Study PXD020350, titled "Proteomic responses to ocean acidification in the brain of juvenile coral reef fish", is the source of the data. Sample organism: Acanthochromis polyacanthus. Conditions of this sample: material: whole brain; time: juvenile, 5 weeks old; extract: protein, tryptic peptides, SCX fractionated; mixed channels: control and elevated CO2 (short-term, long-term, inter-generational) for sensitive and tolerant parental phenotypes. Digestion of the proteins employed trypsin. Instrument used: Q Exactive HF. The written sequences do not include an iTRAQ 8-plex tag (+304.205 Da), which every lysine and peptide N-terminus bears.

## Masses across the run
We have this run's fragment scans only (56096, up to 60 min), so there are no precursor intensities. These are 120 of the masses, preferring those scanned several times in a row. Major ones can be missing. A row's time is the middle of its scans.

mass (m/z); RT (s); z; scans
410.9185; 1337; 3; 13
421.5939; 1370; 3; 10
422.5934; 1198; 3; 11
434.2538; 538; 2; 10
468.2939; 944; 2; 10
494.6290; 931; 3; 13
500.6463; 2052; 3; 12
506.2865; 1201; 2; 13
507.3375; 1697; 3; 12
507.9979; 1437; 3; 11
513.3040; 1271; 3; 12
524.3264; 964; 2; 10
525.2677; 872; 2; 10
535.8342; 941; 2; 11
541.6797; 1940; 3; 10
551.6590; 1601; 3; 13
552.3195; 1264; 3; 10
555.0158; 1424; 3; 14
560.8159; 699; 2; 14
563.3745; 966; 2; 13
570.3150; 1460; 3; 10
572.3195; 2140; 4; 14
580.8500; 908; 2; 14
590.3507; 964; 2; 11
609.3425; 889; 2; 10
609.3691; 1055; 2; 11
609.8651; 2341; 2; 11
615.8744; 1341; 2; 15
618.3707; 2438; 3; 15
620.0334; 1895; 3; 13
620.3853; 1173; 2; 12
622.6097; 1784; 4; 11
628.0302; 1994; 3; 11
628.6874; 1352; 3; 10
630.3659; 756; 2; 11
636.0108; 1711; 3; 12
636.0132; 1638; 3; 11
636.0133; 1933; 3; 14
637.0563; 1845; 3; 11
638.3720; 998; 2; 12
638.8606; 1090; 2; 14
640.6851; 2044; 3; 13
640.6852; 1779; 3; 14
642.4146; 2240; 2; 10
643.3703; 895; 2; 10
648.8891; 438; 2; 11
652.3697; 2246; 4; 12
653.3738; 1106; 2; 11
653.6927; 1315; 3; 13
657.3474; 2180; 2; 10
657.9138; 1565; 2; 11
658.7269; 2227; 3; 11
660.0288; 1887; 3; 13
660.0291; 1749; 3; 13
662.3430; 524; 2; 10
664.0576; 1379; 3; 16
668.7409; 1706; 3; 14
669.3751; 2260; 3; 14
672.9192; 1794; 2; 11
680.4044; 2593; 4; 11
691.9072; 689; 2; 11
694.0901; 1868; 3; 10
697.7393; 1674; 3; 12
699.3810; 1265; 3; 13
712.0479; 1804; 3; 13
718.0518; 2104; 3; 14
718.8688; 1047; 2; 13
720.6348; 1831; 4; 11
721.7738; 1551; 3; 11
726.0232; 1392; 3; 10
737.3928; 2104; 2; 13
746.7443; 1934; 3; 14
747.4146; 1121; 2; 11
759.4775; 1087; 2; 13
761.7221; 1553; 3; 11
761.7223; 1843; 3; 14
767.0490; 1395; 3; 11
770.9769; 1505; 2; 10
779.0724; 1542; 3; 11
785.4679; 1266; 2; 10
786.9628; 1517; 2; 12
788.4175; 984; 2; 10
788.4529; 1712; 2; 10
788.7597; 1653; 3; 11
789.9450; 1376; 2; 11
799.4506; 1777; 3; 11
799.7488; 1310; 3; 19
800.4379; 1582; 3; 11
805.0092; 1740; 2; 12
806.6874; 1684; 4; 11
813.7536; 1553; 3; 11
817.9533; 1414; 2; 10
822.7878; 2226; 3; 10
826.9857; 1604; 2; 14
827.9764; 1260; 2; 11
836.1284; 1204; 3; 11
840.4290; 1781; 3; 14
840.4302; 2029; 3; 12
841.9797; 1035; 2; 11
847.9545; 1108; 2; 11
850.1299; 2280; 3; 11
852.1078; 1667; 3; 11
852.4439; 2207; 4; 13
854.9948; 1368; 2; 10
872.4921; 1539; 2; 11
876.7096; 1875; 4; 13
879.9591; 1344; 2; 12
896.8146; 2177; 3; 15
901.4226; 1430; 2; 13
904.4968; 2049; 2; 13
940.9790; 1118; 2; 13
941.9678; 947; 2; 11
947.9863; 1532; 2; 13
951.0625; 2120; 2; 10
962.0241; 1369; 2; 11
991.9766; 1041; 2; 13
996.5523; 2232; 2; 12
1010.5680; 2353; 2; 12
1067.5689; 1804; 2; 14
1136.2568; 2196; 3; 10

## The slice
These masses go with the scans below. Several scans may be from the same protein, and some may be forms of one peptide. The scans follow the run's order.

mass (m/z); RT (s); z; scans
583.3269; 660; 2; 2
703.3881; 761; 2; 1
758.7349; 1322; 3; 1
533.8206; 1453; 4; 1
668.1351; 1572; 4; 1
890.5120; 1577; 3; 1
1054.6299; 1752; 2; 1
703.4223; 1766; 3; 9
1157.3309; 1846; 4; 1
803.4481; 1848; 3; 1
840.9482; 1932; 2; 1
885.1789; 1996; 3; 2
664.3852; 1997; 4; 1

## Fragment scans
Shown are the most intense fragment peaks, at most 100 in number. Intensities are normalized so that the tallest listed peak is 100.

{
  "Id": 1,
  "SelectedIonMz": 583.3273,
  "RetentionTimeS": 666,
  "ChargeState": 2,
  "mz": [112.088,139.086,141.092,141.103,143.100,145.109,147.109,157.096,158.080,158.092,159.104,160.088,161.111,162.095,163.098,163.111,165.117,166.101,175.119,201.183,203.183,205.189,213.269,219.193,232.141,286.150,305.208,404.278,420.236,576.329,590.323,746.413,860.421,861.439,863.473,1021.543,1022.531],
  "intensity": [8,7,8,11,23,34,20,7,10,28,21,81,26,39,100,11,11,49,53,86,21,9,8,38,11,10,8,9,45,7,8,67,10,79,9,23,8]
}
Fragment ions:
175.119  y1
232.141  y2
590.323  y6
746.413  y8
420.236  b1
576.329  b3
863.473  b6
158.092  y1-NH3
286.150  y3-NH3
112.088  immonium R-NH3
Putative peptide: DGVSTVAGR
Confidence: 99%
Protein: Synuclein alpha (A0A3Q1FHS4)

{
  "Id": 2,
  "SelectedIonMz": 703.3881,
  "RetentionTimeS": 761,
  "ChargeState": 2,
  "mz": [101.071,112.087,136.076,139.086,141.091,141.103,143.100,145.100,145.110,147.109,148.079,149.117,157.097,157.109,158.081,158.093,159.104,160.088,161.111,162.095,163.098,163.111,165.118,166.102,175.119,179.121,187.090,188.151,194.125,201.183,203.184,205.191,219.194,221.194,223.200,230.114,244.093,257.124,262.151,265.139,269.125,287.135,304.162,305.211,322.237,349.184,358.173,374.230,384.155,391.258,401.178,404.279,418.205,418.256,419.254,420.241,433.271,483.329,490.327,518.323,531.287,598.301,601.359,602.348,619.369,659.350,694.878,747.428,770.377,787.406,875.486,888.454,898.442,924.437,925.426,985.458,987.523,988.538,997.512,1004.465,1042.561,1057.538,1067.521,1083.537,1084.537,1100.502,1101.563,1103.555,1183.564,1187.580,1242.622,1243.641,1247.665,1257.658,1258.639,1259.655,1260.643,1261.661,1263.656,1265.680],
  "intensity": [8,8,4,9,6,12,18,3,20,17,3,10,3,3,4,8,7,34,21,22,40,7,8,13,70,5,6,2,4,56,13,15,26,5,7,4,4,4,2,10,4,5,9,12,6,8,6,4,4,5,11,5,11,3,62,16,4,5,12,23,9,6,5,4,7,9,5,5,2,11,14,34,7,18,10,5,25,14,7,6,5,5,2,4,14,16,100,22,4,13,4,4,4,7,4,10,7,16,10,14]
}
Fragment ions:
175.119  y1
304.162  y2
418.205  y3
531.287  y4
659.350  y5
787.406  y6
888.454  y7
987.523  y8
419.254  b1
518.323  b2
619.369  b3
747.428  b4
875.486  b5
157.109  y1-H2O
158.093  y1-NH3
287.135  y2-NH3
401.178  y3-NH3
770.377  y6-NH3
601.359  b3-H2O
602.348  b3-NH3
391.258  a1
490.327  a2
694.878  precursor-NH3²⁺
358.173  int(TQQ)
101.071  immonium Q
112.087  immonium R-NH3
305.211  intact tag
Putative peptide: NVTQQINER
Confidence: 99%
Protein: Rho guanine nucleotide exchange factor 9 (A0A3Q1EUH3)

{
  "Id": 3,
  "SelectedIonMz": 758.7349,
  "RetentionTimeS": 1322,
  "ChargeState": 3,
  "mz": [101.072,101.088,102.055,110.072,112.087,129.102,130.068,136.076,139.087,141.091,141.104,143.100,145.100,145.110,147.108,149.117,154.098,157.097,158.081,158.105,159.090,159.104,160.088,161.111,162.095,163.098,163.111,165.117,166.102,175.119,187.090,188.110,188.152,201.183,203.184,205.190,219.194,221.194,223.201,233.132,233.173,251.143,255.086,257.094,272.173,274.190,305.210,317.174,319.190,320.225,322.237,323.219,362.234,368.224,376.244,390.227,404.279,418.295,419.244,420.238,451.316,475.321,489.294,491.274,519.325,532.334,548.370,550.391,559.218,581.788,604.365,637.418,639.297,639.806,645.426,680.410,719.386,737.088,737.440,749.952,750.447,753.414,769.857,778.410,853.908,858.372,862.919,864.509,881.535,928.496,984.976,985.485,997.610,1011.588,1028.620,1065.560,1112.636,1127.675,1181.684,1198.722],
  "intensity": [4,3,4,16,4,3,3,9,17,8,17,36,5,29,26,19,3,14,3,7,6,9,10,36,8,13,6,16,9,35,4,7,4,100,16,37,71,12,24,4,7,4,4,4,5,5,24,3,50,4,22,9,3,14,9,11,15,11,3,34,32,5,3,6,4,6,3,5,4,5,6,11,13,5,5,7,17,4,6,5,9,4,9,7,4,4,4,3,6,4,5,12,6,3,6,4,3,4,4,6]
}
Fragment ions:
451.316  y1
550.391  y2
637.418  y3
997.610  y6
1112.636  y7
778.410  y11²⁺
420.238  b1
491.274  b2
604.365  b3
719.386  b4
581.788  b8²⁺
639.297  b9²⁺
769.857  b11²⁺
862.919  b13²⁺
853.908  b13-H2O²⁺
112.087  immonium R-NH3
Putative peptide: DAIDGRDDDFNVSVK
Confidence: 90%
Protein: Rho guanine nucleotide exchange factor 9 (A0A3Q1EUH3)

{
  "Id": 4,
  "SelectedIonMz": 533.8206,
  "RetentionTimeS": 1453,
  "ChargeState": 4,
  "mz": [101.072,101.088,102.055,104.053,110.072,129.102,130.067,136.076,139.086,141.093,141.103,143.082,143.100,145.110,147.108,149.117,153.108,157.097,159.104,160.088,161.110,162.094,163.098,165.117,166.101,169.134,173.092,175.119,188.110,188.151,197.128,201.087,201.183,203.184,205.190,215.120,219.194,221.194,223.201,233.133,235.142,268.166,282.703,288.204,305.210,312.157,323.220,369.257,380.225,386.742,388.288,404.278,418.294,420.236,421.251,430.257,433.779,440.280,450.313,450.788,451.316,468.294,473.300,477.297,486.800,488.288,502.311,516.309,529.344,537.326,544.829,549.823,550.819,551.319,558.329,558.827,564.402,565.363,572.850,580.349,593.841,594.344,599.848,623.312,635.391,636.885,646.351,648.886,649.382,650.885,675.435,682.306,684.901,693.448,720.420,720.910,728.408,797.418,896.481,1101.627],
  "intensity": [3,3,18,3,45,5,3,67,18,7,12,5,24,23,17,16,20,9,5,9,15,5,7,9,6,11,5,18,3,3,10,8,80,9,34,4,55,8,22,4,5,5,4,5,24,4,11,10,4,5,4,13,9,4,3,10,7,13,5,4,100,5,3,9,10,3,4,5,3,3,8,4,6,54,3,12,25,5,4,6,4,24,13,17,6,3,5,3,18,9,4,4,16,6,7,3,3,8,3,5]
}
Fragment ions:
451.316  y1
564.402  y2
282.703  y2²⁺
693.448  y3
369.257  b1²⁺
433.779  b2²⁺
684.901  b6²⁺
720.420  b7²⁺
675.435  y3-H2O
101.072  immonium Q
102.055  immonium E
104.053  immonium M
305.210  intact tag
Putative peptide: KERMSQAELK
Confidence: 99%
Protein: Myosin XVIIIAa (A0A3Q1EU38)

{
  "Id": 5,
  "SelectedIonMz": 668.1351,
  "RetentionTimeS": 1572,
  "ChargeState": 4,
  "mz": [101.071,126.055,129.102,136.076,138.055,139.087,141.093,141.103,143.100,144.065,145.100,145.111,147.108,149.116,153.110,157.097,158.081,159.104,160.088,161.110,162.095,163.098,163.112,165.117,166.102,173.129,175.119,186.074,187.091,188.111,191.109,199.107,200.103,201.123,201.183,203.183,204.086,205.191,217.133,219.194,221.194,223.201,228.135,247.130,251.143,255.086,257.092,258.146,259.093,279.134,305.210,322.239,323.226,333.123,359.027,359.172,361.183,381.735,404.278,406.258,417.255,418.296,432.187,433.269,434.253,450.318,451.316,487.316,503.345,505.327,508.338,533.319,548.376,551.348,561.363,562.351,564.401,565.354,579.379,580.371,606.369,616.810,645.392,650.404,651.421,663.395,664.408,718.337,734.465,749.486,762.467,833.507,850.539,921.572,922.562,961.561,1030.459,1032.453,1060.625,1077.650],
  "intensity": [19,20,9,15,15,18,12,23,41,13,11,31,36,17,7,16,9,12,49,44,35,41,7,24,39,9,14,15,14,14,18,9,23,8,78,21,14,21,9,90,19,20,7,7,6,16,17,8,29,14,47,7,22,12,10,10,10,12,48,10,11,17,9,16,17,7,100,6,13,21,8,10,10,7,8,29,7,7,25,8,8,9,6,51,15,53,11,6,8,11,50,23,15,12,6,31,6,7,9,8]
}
Fragment ions:
451.316  y1
579.379  y2
650.404  y3
749.486  y4
850.539  y5
921.572  y6
1077.650  y8
406.258  b1
505.327  b2
606.369  b3
663.395  b4
762.467  b5
833.507  b6
961.561  b7
1060.625  b8
561.363  y2-H2O
562.351  y2-NH3
417.255  y5-NH3²⁺
487.316  b2-H2O
645.392  b4-H2O
734.465  a5
228.135  int(GVA)
258.146  int(VTG)
333.123  int(GGAM[Oxidation])
101.071  immonium Q
305.210  intact tag
Putative peptide: TVTGVAQVGGAM[Oxidation]VTGVATVAQK
Confidence: 99%
Protein: Synuclein alpha (A0A3Q1FHS4)

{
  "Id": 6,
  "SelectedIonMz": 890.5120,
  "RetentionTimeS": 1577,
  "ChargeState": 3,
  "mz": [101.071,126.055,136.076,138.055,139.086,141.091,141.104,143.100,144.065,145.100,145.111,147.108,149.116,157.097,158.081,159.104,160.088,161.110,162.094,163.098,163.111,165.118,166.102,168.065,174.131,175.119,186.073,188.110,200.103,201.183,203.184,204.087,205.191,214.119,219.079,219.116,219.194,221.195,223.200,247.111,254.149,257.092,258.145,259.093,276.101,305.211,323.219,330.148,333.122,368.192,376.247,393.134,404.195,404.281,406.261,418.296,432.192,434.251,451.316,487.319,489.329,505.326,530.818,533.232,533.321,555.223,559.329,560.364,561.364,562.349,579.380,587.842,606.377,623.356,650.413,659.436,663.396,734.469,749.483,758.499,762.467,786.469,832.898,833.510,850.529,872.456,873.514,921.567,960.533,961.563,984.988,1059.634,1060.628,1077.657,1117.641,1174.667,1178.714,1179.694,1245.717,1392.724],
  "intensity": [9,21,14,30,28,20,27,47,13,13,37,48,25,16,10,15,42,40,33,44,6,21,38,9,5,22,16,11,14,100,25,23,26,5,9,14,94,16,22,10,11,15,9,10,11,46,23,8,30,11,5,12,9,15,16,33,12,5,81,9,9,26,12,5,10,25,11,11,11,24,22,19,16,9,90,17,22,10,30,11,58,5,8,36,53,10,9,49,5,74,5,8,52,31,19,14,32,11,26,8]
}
The same neutral mass as scan 5, at another charge and at about the same time. Recurring here: that scan's b8, y1, y2, y3, y4, y5, y6 and y8.
Fragment ions:
451.316  y1
579.380  y2
650.413  y3
749.483  y4
850.529  y5
921.567  y6
1077.657  y8
1178.714  y9
406.261  b1
505.326  b2
606.377  b3
663.396  b4
762.467  b5
833.510  b6
961.563  b7
1060.628  b8
1117.641  b9
1174.667  b10
1245.717  b11
561.364  y2-H2O
562.349  y2-NH3
1059.634  y8-H2O
530.818  y8-NH3²⁺
487.319  b2-H2O
734.469  a5
214.119  int(VGG)
258.145  int(VTG)
276.101  int(GAM[Oxidation])
333.122  int(GGAM[Oxidation])
101.071  immonium Q
305.211  intact tag
Putative peptide: TVTGVAQVGGAM[Oxidation]VTGVATVAQK
Confidence: 99%
Protein: Synuclein alpha (A0A3Q1FHS4)

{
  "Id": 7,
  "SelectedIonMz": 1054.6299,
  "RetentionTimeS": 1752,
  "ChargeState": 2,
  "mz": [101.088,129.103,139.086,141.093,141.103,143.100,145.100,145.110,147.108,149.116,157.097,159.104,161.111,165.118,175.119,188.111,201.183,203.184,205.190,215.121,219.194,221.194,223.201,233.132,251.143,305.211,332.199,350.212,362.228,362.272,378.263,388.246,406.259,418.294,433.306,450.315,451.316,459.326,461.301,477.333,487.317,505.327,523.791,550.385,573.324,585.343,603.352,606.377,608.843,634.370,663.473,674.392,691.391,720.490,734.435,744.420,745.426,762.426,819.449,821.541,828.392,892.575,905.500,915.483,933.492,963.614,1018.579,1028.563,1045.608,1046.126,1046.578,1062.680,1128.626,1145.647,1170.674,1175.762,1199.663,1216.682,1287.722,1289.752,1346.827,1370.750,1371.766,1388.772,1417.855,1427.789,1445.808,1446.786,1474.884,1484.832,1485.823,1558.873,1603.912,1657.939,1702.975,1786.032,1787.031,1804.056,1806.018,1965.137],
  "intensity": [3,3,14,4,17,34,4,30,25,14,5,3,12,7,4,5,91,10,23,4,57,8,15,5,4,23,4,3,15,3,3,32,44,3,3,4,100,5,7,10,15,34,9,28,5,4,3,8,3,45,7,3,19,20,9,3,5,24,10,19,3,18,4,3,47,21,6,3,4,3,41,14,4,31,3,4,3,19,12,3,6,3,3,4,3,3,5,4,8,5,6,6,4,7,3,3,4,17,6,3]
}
Fragment ions:
451.316  y1
550.385  y2
663.473  y3
720.490  y4
821.541  y5
892.575  y6
963.614  y7
1062.680  y8
1175.762  y9
1346.827  y11
1417.855  y12
1474.884  y13
406.259  b1
505.327  b2
634.370  b3
691.391  b4
762.426  b5
819.449  b6
933.492  b7
1046.578  b8
1145.647  b9
1216.682  b10
1287.722  b11
1388.772  b12
1558.873  b14
1657.939  b15
433.306  y1-H2O
487.317  b2-H2O
744.420  b5-H2O
915.483  b7-H2O
1028.563  b8-H2O
1128.626  b9-NH3
1199.663  b10-NH3
1370.750  b12-H2O
1427.789  b13-H2O
378.263  a1
477.333  a2
606.377  a3
734.435  a5
905.500  a7
1018.579  a8
305.211  intact tag
Putative peptide: TVEGAGNIVAATGLVK
Confidence: 99%
Protein: Synuclein alpha (A0A3Q1FHS4)

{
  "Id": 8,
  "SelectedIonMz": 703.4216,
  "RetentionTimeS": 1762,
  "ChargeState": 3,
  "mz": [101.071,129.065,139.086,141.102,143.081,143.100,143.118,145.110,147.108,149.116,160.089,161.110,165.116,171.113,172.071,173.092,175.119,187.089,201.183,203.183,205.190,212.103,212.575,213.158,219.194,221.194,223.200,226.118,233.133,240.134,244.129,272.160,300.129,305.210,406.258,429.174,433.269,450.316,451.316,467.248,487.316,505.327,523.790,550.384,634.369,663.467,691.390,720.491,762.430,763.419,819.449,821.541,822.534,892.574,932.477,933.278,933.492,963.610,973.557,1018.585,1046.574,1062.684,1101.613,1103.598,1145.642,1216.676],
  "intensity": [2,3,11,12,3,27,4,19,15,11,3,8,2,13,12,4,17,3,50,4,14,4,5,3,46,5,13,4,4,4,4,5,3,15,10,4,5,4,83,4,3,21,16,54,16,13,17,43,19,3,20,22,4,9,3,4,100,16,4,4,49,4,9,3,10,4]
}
The same neutral mass as scan 7, at another charge and at about the same time. Recurring here: scan 7's y1, y2, y3, y4, y5, y6, y7 and y8.
Fragment ions:
451.316  y1
550.384  y2
663.467  y3
720.491  y4
821.541  y5
892.574  y6
963.610  y7
1062.684  y8
406.258  b1
505.327  b2
634.369  b3
691.390  b4
762.430  b5
819.449  b6
933.492  b7
1046.574  b8
1145.642  b9
1216.676  b10
487.316  b2-H2O
1018.585  a8
101.071  int(GA-CO)
129.065  int(GA)
143.081  int(AA)
143.118  int(VA-CO)
171.113  int(VA)
172.071  int(GN)
173.092  int(AT)
213.158  int(IV)
226.118  int(AAT-H2O)
244.129  int(AAT)
272.160  int(TGL)
300.129  int(GAGN)
305.210  intact tag
Putative peptide: TVEGAGNIVAATGLVK
Confidence: 99%
Protein: Synuclein alpha (A0A3Q1FHS4)

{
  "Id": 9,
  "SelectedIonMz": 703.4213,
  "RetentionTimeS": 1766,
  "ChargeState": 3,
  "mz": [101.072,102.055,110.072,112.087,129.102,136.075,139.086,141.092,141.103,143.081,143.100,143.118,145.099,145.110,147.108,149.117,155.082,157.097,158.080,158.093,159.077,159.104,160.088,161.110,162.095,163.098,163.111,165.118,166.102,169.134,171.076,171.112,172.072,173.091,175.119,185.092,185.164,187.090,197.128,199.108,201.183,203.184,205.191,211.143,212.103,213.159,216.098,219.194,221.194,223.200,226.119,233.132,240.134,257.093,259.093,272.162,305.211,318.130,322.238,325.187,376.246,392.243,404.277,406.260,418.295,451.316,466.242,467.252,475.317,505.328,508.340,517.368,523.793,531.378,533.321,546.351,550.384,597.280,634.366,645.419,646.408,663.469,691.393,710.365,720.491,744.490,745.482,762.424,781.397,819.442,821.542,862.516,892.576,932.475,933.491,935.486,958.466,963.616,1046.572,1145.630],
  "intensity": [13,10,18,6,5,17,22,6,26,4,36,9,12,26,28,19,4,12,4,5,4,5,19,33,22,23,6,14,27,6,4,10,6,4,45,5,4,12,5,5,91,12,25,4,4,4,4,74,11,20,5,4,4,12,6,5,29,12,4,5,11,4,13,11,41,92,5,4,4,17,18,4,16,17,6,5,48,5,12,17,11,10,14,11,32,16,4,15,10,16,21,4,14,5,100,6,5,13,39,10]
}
The same precursor as scan 8 and at about the same time. Shared peaks include scan 8's b9, y1, y2, y3, y4, y5, y6 and y7.
Fragment ions:
451.316  y1
550.384  y2
663.469  y3
720.491  y4
821.542  y5
892.576  y6
963.616  y7
645.419  y10²⁺
406.260  b1
505.328  b2
634.366  b3
691.393  b4
762.424  b5
819.442  b6
933.491  b7
1046.572  b8
1145.630  b9
272.162  int(TGL)
102.055  immonium E
305.211  intact tag
Putative peptide: TVEGAGNIVAATGLVK
Confidence: 99%
Protein: Synuclein alpha (A0A3Q1FHS4)

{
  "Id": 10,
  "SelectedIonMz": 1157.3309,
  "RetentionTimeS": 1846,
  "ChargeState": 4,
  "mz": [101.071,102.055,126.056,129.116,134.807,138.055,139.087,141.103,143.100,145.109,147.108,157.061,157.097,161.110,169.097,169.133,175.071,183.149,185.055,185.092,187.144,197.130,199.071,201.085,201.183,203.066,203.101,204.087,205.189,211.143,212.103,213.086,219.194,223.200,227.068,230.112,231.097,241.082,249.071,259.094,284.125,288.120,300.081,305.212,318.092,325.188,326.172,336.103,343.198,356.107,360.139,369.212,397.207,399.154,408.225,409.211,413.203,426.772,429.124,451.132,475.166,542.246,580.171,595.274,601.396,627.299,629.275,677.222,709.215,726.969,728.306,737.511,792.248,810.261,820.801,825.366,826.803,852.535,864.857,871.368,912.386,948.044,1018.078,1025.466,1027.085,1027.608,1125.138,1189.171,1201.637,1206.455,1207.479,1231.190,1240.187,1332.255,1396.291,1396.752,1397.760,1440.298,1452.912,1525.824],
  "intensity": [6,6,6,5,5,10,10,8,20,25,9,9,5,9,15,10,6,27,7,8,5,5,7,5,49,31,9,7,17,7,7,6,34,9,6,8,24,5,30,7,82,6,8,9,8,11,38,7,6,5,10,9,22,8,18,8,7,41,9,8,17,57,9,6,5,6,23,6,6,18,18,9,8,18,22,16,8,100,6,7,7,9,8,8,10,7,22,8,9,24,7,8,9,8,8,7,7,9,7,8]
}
Fragment ions:
249.071  y2
336.103  y3
451.132  y4
580.171  y5
709.215  y6
810.261  y7
1206.455  y11
737.511  b1
852.535  b2
426.772  b2²⁺
1452.912  b5
726.969  b5²⁺
948.044  b9²⁺
1027.085  b11²⁺
1125.138  b13²⁺
1189.171  b14²⁺
826.803  b15³⁺
1396.291  b18²⁺
318.092  y3-H2O
792.248  y7-H2O
1018.078  b11-H2O²⁺
1231.190  b15-NH3²⁺
284.125  int(DPA)
288.120  int(AES)
325.188  int(PVQ)
326.172  int(PID)
343.198  int(QTL)
360.139  int(TEE)
397.207  int(PADI)
413.203  int(SPID)
475.166  int(TEED)
542.246  int(PIDTD)
601.396  int(PAK)
627.299  int(PADITE)
101.071  immonium Q
102.055  immonium E
305.212  intact tag
Putative peptide: KDPAKPTEDASPVQTLAESPIDTDPADITEEDSDD with an M+1 precursor
Confidence: 75%
Close rivals: KDPAKPTEDASPVQ[Deamidated]TLAESPIDTDPADITEEDSDD [10%]
Protein: Synuclein alpha (A0A3Q1FHS4)

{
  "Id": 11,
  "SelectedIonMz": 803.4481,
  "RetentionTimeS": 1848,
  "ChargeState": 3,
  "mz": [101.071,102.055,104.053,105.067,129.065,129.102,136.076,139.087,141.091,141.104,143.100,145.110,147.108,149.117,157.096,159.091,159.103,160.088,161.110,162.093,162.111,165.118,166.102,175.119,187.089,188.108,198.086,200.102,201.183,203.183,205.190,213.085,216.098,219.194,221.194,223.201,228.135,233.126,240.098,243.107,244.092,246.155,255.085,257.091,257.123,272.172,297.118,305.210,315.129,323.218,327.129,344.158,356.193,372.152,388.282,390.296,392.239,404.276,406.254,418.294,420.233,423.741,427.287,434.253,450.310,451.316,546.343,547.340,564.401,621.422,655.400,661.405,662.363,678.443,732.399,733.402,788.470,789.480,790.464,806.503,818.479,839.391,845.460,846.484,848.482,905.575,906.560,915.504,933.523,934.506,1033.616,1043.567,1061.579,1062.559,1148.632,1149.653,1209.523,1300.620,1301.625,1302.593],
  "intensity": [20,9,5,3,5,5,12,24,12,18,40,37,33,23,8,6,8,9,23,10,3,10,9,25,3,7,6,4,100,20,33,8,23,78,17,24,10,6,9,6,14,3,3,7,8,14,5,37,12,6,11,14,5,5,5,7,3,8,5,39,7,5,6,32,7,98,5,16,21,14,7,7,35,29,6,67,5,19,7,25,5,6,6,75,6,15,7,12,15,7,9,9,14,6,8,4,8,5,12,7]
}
Fragment ions: nothing assigned
Putative peptide: no peptide assigned
Several fragments fit a peptide of similar m/z: EIDAISQQANGAVQNLK (3+), giving y1 451.316, b2 547.340, y2 564.401, b3 662.363, y3 678.443, b4 733.402, y4 806.503, b5 846.484, y5 905.575, b6 933.523, b7 1061.579

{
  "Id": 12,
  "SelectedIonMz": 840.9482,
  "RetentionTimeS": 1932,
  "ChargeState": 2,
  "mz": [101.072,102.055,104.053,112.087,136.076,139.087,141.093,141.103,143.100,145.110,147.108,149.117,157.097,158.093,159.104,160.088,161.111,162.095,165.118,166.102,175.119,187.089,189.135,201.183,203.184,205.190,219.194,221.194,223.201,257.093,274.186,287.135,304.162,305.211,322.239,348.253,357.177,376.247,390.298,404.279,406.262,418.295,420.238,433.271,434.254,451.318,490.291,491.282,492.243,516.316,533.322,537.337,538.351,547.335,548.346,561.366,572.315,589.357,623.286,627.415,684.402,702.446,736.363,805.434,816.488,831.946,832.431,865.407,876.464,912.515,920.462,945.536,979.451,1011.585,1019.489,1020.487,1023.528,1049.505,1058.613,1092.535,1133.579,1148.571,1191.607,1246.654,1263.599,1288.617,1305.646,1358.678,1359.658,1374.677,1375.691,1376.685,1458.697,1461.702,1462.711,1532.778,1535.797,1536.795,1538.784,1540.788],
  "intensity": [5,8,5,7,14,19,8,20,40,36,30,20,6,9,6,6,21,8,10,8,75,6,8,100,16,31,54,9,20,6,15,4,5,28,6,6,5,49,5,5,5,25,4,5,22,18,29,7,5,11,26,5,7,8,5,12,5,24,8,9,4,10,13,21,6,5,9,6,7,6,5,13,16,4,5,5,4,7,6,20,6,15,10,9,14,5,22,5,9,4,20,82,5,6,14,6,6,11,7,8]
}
Fragment ions:
175.119  y1
304.162  y2
492.243  y4
623.286  y5
736.363  y6
865.407  y7
979.451  y8
1092.535  y9
1191.607  y10
1305.646  y11
376.247  b1
490.291  b2
589.357  b3
702.446  b4
816.488  b5
945.536  b6
1058.613  b7
158.093  y1-NH3
287.135  y2-NH3
1288.617  y11-NH3
348.253  a1
561.366  a3
831.946  precursor-H2O²⁺
832.431  precursor-NH3²⁺
357.177  int(INE)
102.055  immonium E
104.053  immonium M
112.087  immonium R-NH3
305.211  intact tag
Putative peptide: ANVINEIMSTER
Confidence: 99%
Protein: Rho guanine nucleotide exchange factor 9 (A0A3Q1EUH3)

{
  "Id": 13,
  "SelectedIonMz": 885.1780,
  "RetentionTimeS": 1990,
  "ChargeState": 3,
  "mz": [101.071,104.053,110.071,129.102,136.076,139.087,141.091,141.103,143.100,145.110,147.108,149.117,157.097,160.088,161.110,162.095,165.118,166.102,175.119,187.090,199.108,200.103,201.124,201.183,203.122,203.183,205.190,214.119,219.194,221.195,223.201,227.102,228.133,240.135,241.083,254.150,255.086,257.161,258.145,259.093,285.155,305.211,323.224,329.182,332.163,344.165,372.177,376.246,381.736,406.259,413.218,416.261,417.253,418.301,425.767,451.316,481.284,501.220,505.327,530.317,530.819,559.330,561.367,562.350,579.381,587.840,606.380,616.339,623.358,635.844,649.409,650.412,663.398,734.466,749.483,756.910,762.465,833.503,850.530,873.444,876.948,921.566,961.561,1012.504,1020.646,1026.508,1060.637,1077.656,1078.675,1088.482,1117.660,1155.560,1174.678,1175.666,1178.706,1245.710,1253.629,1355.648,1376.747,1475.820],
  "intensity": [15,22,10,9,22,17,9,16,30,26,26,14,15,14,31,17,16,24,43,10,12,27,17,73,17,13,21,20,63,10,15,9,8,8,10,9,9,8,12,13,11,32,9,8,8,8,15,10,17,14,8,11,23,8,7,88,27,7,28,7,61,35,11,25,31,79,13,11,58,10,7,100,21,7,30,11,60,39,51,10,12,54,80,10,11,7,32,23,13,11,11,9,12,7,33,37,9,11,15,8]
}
Relative to scan 5, this peptide measures about 16.00 Da lighter. Shared peaks include that scan's b8, y1, y2, y3, y4, y5, y6 and y8.
Fragment ions:
451.316  y1
579.381  y2
650.412  y3
749.483  y4
850.530  y5
425.767  y5²⁺
921.566  y6
1020.646  y7
1077.656  y8
1178.706  y9
406.259  b1
505.327  b2
606.380  b3
663.398  b4
762.465  b5
833.503  b6
961.561  b7
1060.637  b8
1117.660  b9
1174.678  b10
1245.710  b11
1376.747  b12
1475.820  b13
561.367  y2-H2O
562.350  y2-NH3
417.253  y5-NH3²⁺
530.819  y8-NH3²⁺
734.466  a5
129.102  int(GV-CO)
157.097  int(GV)
200.103  int(AQ)
201.124  int(VT)
214.119  int(VGG)
228.133  int(QV)
240.135  int(VTG-H2O)
258.145  int(VTG)
285.155  int(QVG)
329.182  int(TGVA)
332.163  int(MVT)
101.071  immonium Q
104.053  immonium M
305.211  intact tag
Putative peptide: TVTGVAQVGGAMVTGVATVAQK
Confidence: 99%
Protein: Synuclein alpha (A0A3Q1FHS4)

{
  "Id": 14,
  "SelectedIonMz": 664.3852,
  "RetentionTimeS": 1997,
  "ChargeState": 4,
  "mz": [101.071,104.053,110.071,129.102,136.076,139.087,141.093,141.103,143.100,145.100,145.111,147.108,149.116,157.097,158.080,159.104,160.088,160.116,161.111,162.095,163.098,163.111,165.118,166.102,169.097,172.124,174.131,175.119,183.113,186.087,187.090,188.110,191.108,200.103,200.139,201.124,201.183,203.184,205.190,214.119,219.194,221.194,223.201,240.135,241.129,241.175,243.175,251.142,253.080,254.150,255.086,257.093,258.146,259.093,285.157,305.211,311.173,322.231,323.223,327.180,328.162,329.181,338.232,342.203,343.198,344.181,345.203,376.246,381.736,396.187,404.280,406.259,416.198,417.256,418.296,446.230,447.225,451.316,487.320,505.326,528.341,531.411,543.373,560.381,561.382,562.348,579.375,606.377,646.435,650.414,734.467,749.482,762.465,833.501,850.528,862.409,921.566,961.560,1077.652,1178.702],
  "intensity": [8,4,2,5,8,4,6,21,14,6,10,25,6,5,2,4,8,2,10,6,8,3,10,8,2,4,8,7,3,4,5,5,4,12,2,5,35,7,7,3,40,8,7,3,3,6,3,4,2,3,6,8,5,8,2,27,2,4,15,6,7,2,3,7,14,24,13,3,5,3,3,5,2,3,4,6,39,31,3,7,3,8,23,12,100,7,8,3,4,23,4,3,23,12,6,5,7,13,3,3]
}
Fragment ions:
451.316  y1
579.375  y2
650.414  y3
749.482  y4
850.528  y5
921.566  y6
1077.652  y8
1178.702  y9
406.259  b1
505.326  b2
606.377  b3
762.465  b5
833.501  b6
961.560  b7
562.348  y2-NH3
417.256  y5-NH3²⁺
487.320  b2-H2O
734.467  a5
101.071  immonium Q
104.053  immonium M
305.211  intact tag
Putative peptide: TVTGVAQVGGAMVTGVATVAQK with an M+1 precursor
Confidence: 99%
Protein: Synuclein alpha (A0A3Q1FHS4)

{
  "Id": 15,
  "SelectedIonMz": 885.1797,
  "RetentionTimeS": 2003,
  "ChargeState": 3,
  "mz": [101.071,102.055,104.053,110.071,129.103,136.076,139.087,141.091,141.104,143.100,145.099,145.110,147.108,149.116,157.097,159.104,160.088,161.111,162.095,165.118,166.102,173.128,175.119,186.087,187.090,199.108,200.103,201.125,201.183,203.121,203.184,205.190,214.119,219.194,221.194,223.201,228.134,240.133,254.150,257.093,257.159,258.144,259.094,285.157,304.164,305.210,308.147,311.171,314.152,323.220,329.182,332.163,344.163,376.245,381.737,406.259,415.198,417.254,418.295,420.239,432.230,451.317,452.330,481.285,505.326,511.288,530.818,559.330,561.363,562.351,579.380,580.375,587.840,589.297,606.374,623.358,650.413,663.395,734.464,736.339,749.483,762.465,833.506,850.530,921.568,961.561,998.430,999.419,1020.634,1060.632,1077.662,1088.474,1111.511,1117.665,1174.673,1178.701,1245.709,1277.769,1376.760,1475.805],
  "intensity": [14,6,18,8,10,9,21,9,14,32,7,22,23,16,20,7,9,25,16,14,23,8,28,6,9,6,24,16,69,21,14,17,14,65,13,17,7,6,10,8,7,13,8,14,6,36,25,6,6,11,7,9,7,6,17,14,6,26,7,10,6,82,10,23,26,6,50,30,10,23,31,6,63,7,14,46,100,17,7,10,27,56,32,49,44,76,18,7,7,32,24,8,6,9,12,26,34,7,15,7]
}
Same precursor as scan 13 and at about the same time. The peaks in common include scan 13's y2, y3, y4, y5, y6, y7, y8 and y9.
Fragment ions:
451.317  y1
579.380  y2
650.413  y3
749.483  y4
850.530  y5
921.568  y6
1020.634  y7
1077.662  y8
1178.701  y9
1277.769  y10
406.259  b1
505.326  b2
606.374  b3
663.395  b4
762.465  b5
833.506  b6
961.561  b7
1060.632  b8
1117.665  b9
1174.673  b10
1245.709  b11
1376.760  b12
1475.805  b13
561.363  y2-H2O
562.351  y2-NH3
417.254  y5-NH3²⁺
530.818  y8-NH3²⁺
129.103  int(GV-CO)
157.097  int(GV)
173.128  int(VT-CO)
186.087  int(GGA)
200.103  int(AQ)
201.125  int(VT)
214.119  int(VGG)
228.134  int(QV)
240.133  int(VTG-H2O)
258.144  int(VTG)
285.157  int(QVG)
314.152  int(MVT-H2O)
329.182  int(TGVA)
332.163  int(MVT)
101.071  immonium Q
104.053  immonium M
305.210  intact tag
Putative peptide: TVTGVAQVGGAMVTGVATVAQK
Confidence: 99%
Protein: Synuclein alpha (A0A3Q1FHS4)

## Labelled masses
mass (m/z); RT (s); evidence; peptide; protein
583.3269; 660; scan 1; DGVSTVAGR; Synuclein alpha (A0A3Q1FHS4)
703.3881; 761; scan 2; NVTQQINER; Rho guanine nucleotide exchange factor 9 (A0A3Q1EUH3)
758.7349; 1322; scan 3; DAIDGRDDDFNVSVK; Rho guanine nucleotide exchange factor 9 (A0A3Q1EUH3)
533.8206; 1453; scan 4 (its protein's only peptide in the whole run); KERMSQAELK; Myosin XVIIIAa (A0A3Q1EU38) (rests on one peptide)
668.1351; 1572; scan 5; TVTGVAQVGGAM[Oxidation]VTGVATVAQK; Synuclein alpha (A0A3Q1FHS4)
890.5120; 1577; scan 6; TVTGVAQVGGAM[Oxidation]VTGVATVAQK; Synuclein alpha (A0A3Q1FHS4)
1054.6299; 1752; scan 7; TVEGAGNIVAATGLVK; Synuclein alpha (A0A3Q1FHS4)
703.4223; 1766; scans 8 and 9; TVEGAGNIVAATGLVK; Synuclein alpha (A0A3Q1FHS4)
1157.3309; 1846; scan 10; KDPAKPTEDASPVQTLAESPIDTDPADITEEDSDD with an M+1 precursor (uncertain); Synuclein alpha (A0A3Q1FHS4)
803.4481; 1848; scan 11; unassigned; -
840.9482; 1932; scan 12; ANVINEIMSTER; Rho guanine nucleotide exchange factor 9 (A0A3Q1EUH3)
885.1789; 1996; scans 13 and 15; TVTGVAQVGGAMVTGVATVAQK; Synuclein alpha (A0A3Q1FHS4)
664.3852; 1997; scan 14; TVTGVAQVGGAMVTGVATVAQK with an M+1 precursor; Synuclein alpha (A0A3Q1FHS4)

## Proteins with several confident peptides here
- Scans 1, 5, 6, 7, 8, 9, 10, 13, 14 and 15: 4 peptides of Synuclein alpha (A0A3Q1FHS4). These scans cover residues 46-127 of its 127 residues.
- Scans 2, 3 and 12: 3 peptides of Rho guanine nucleotide exchange factor 9 (A0A3Q1EUH3). These scans cover residues 748-759, 922-930 and 1018-1032 of its 1108 residues.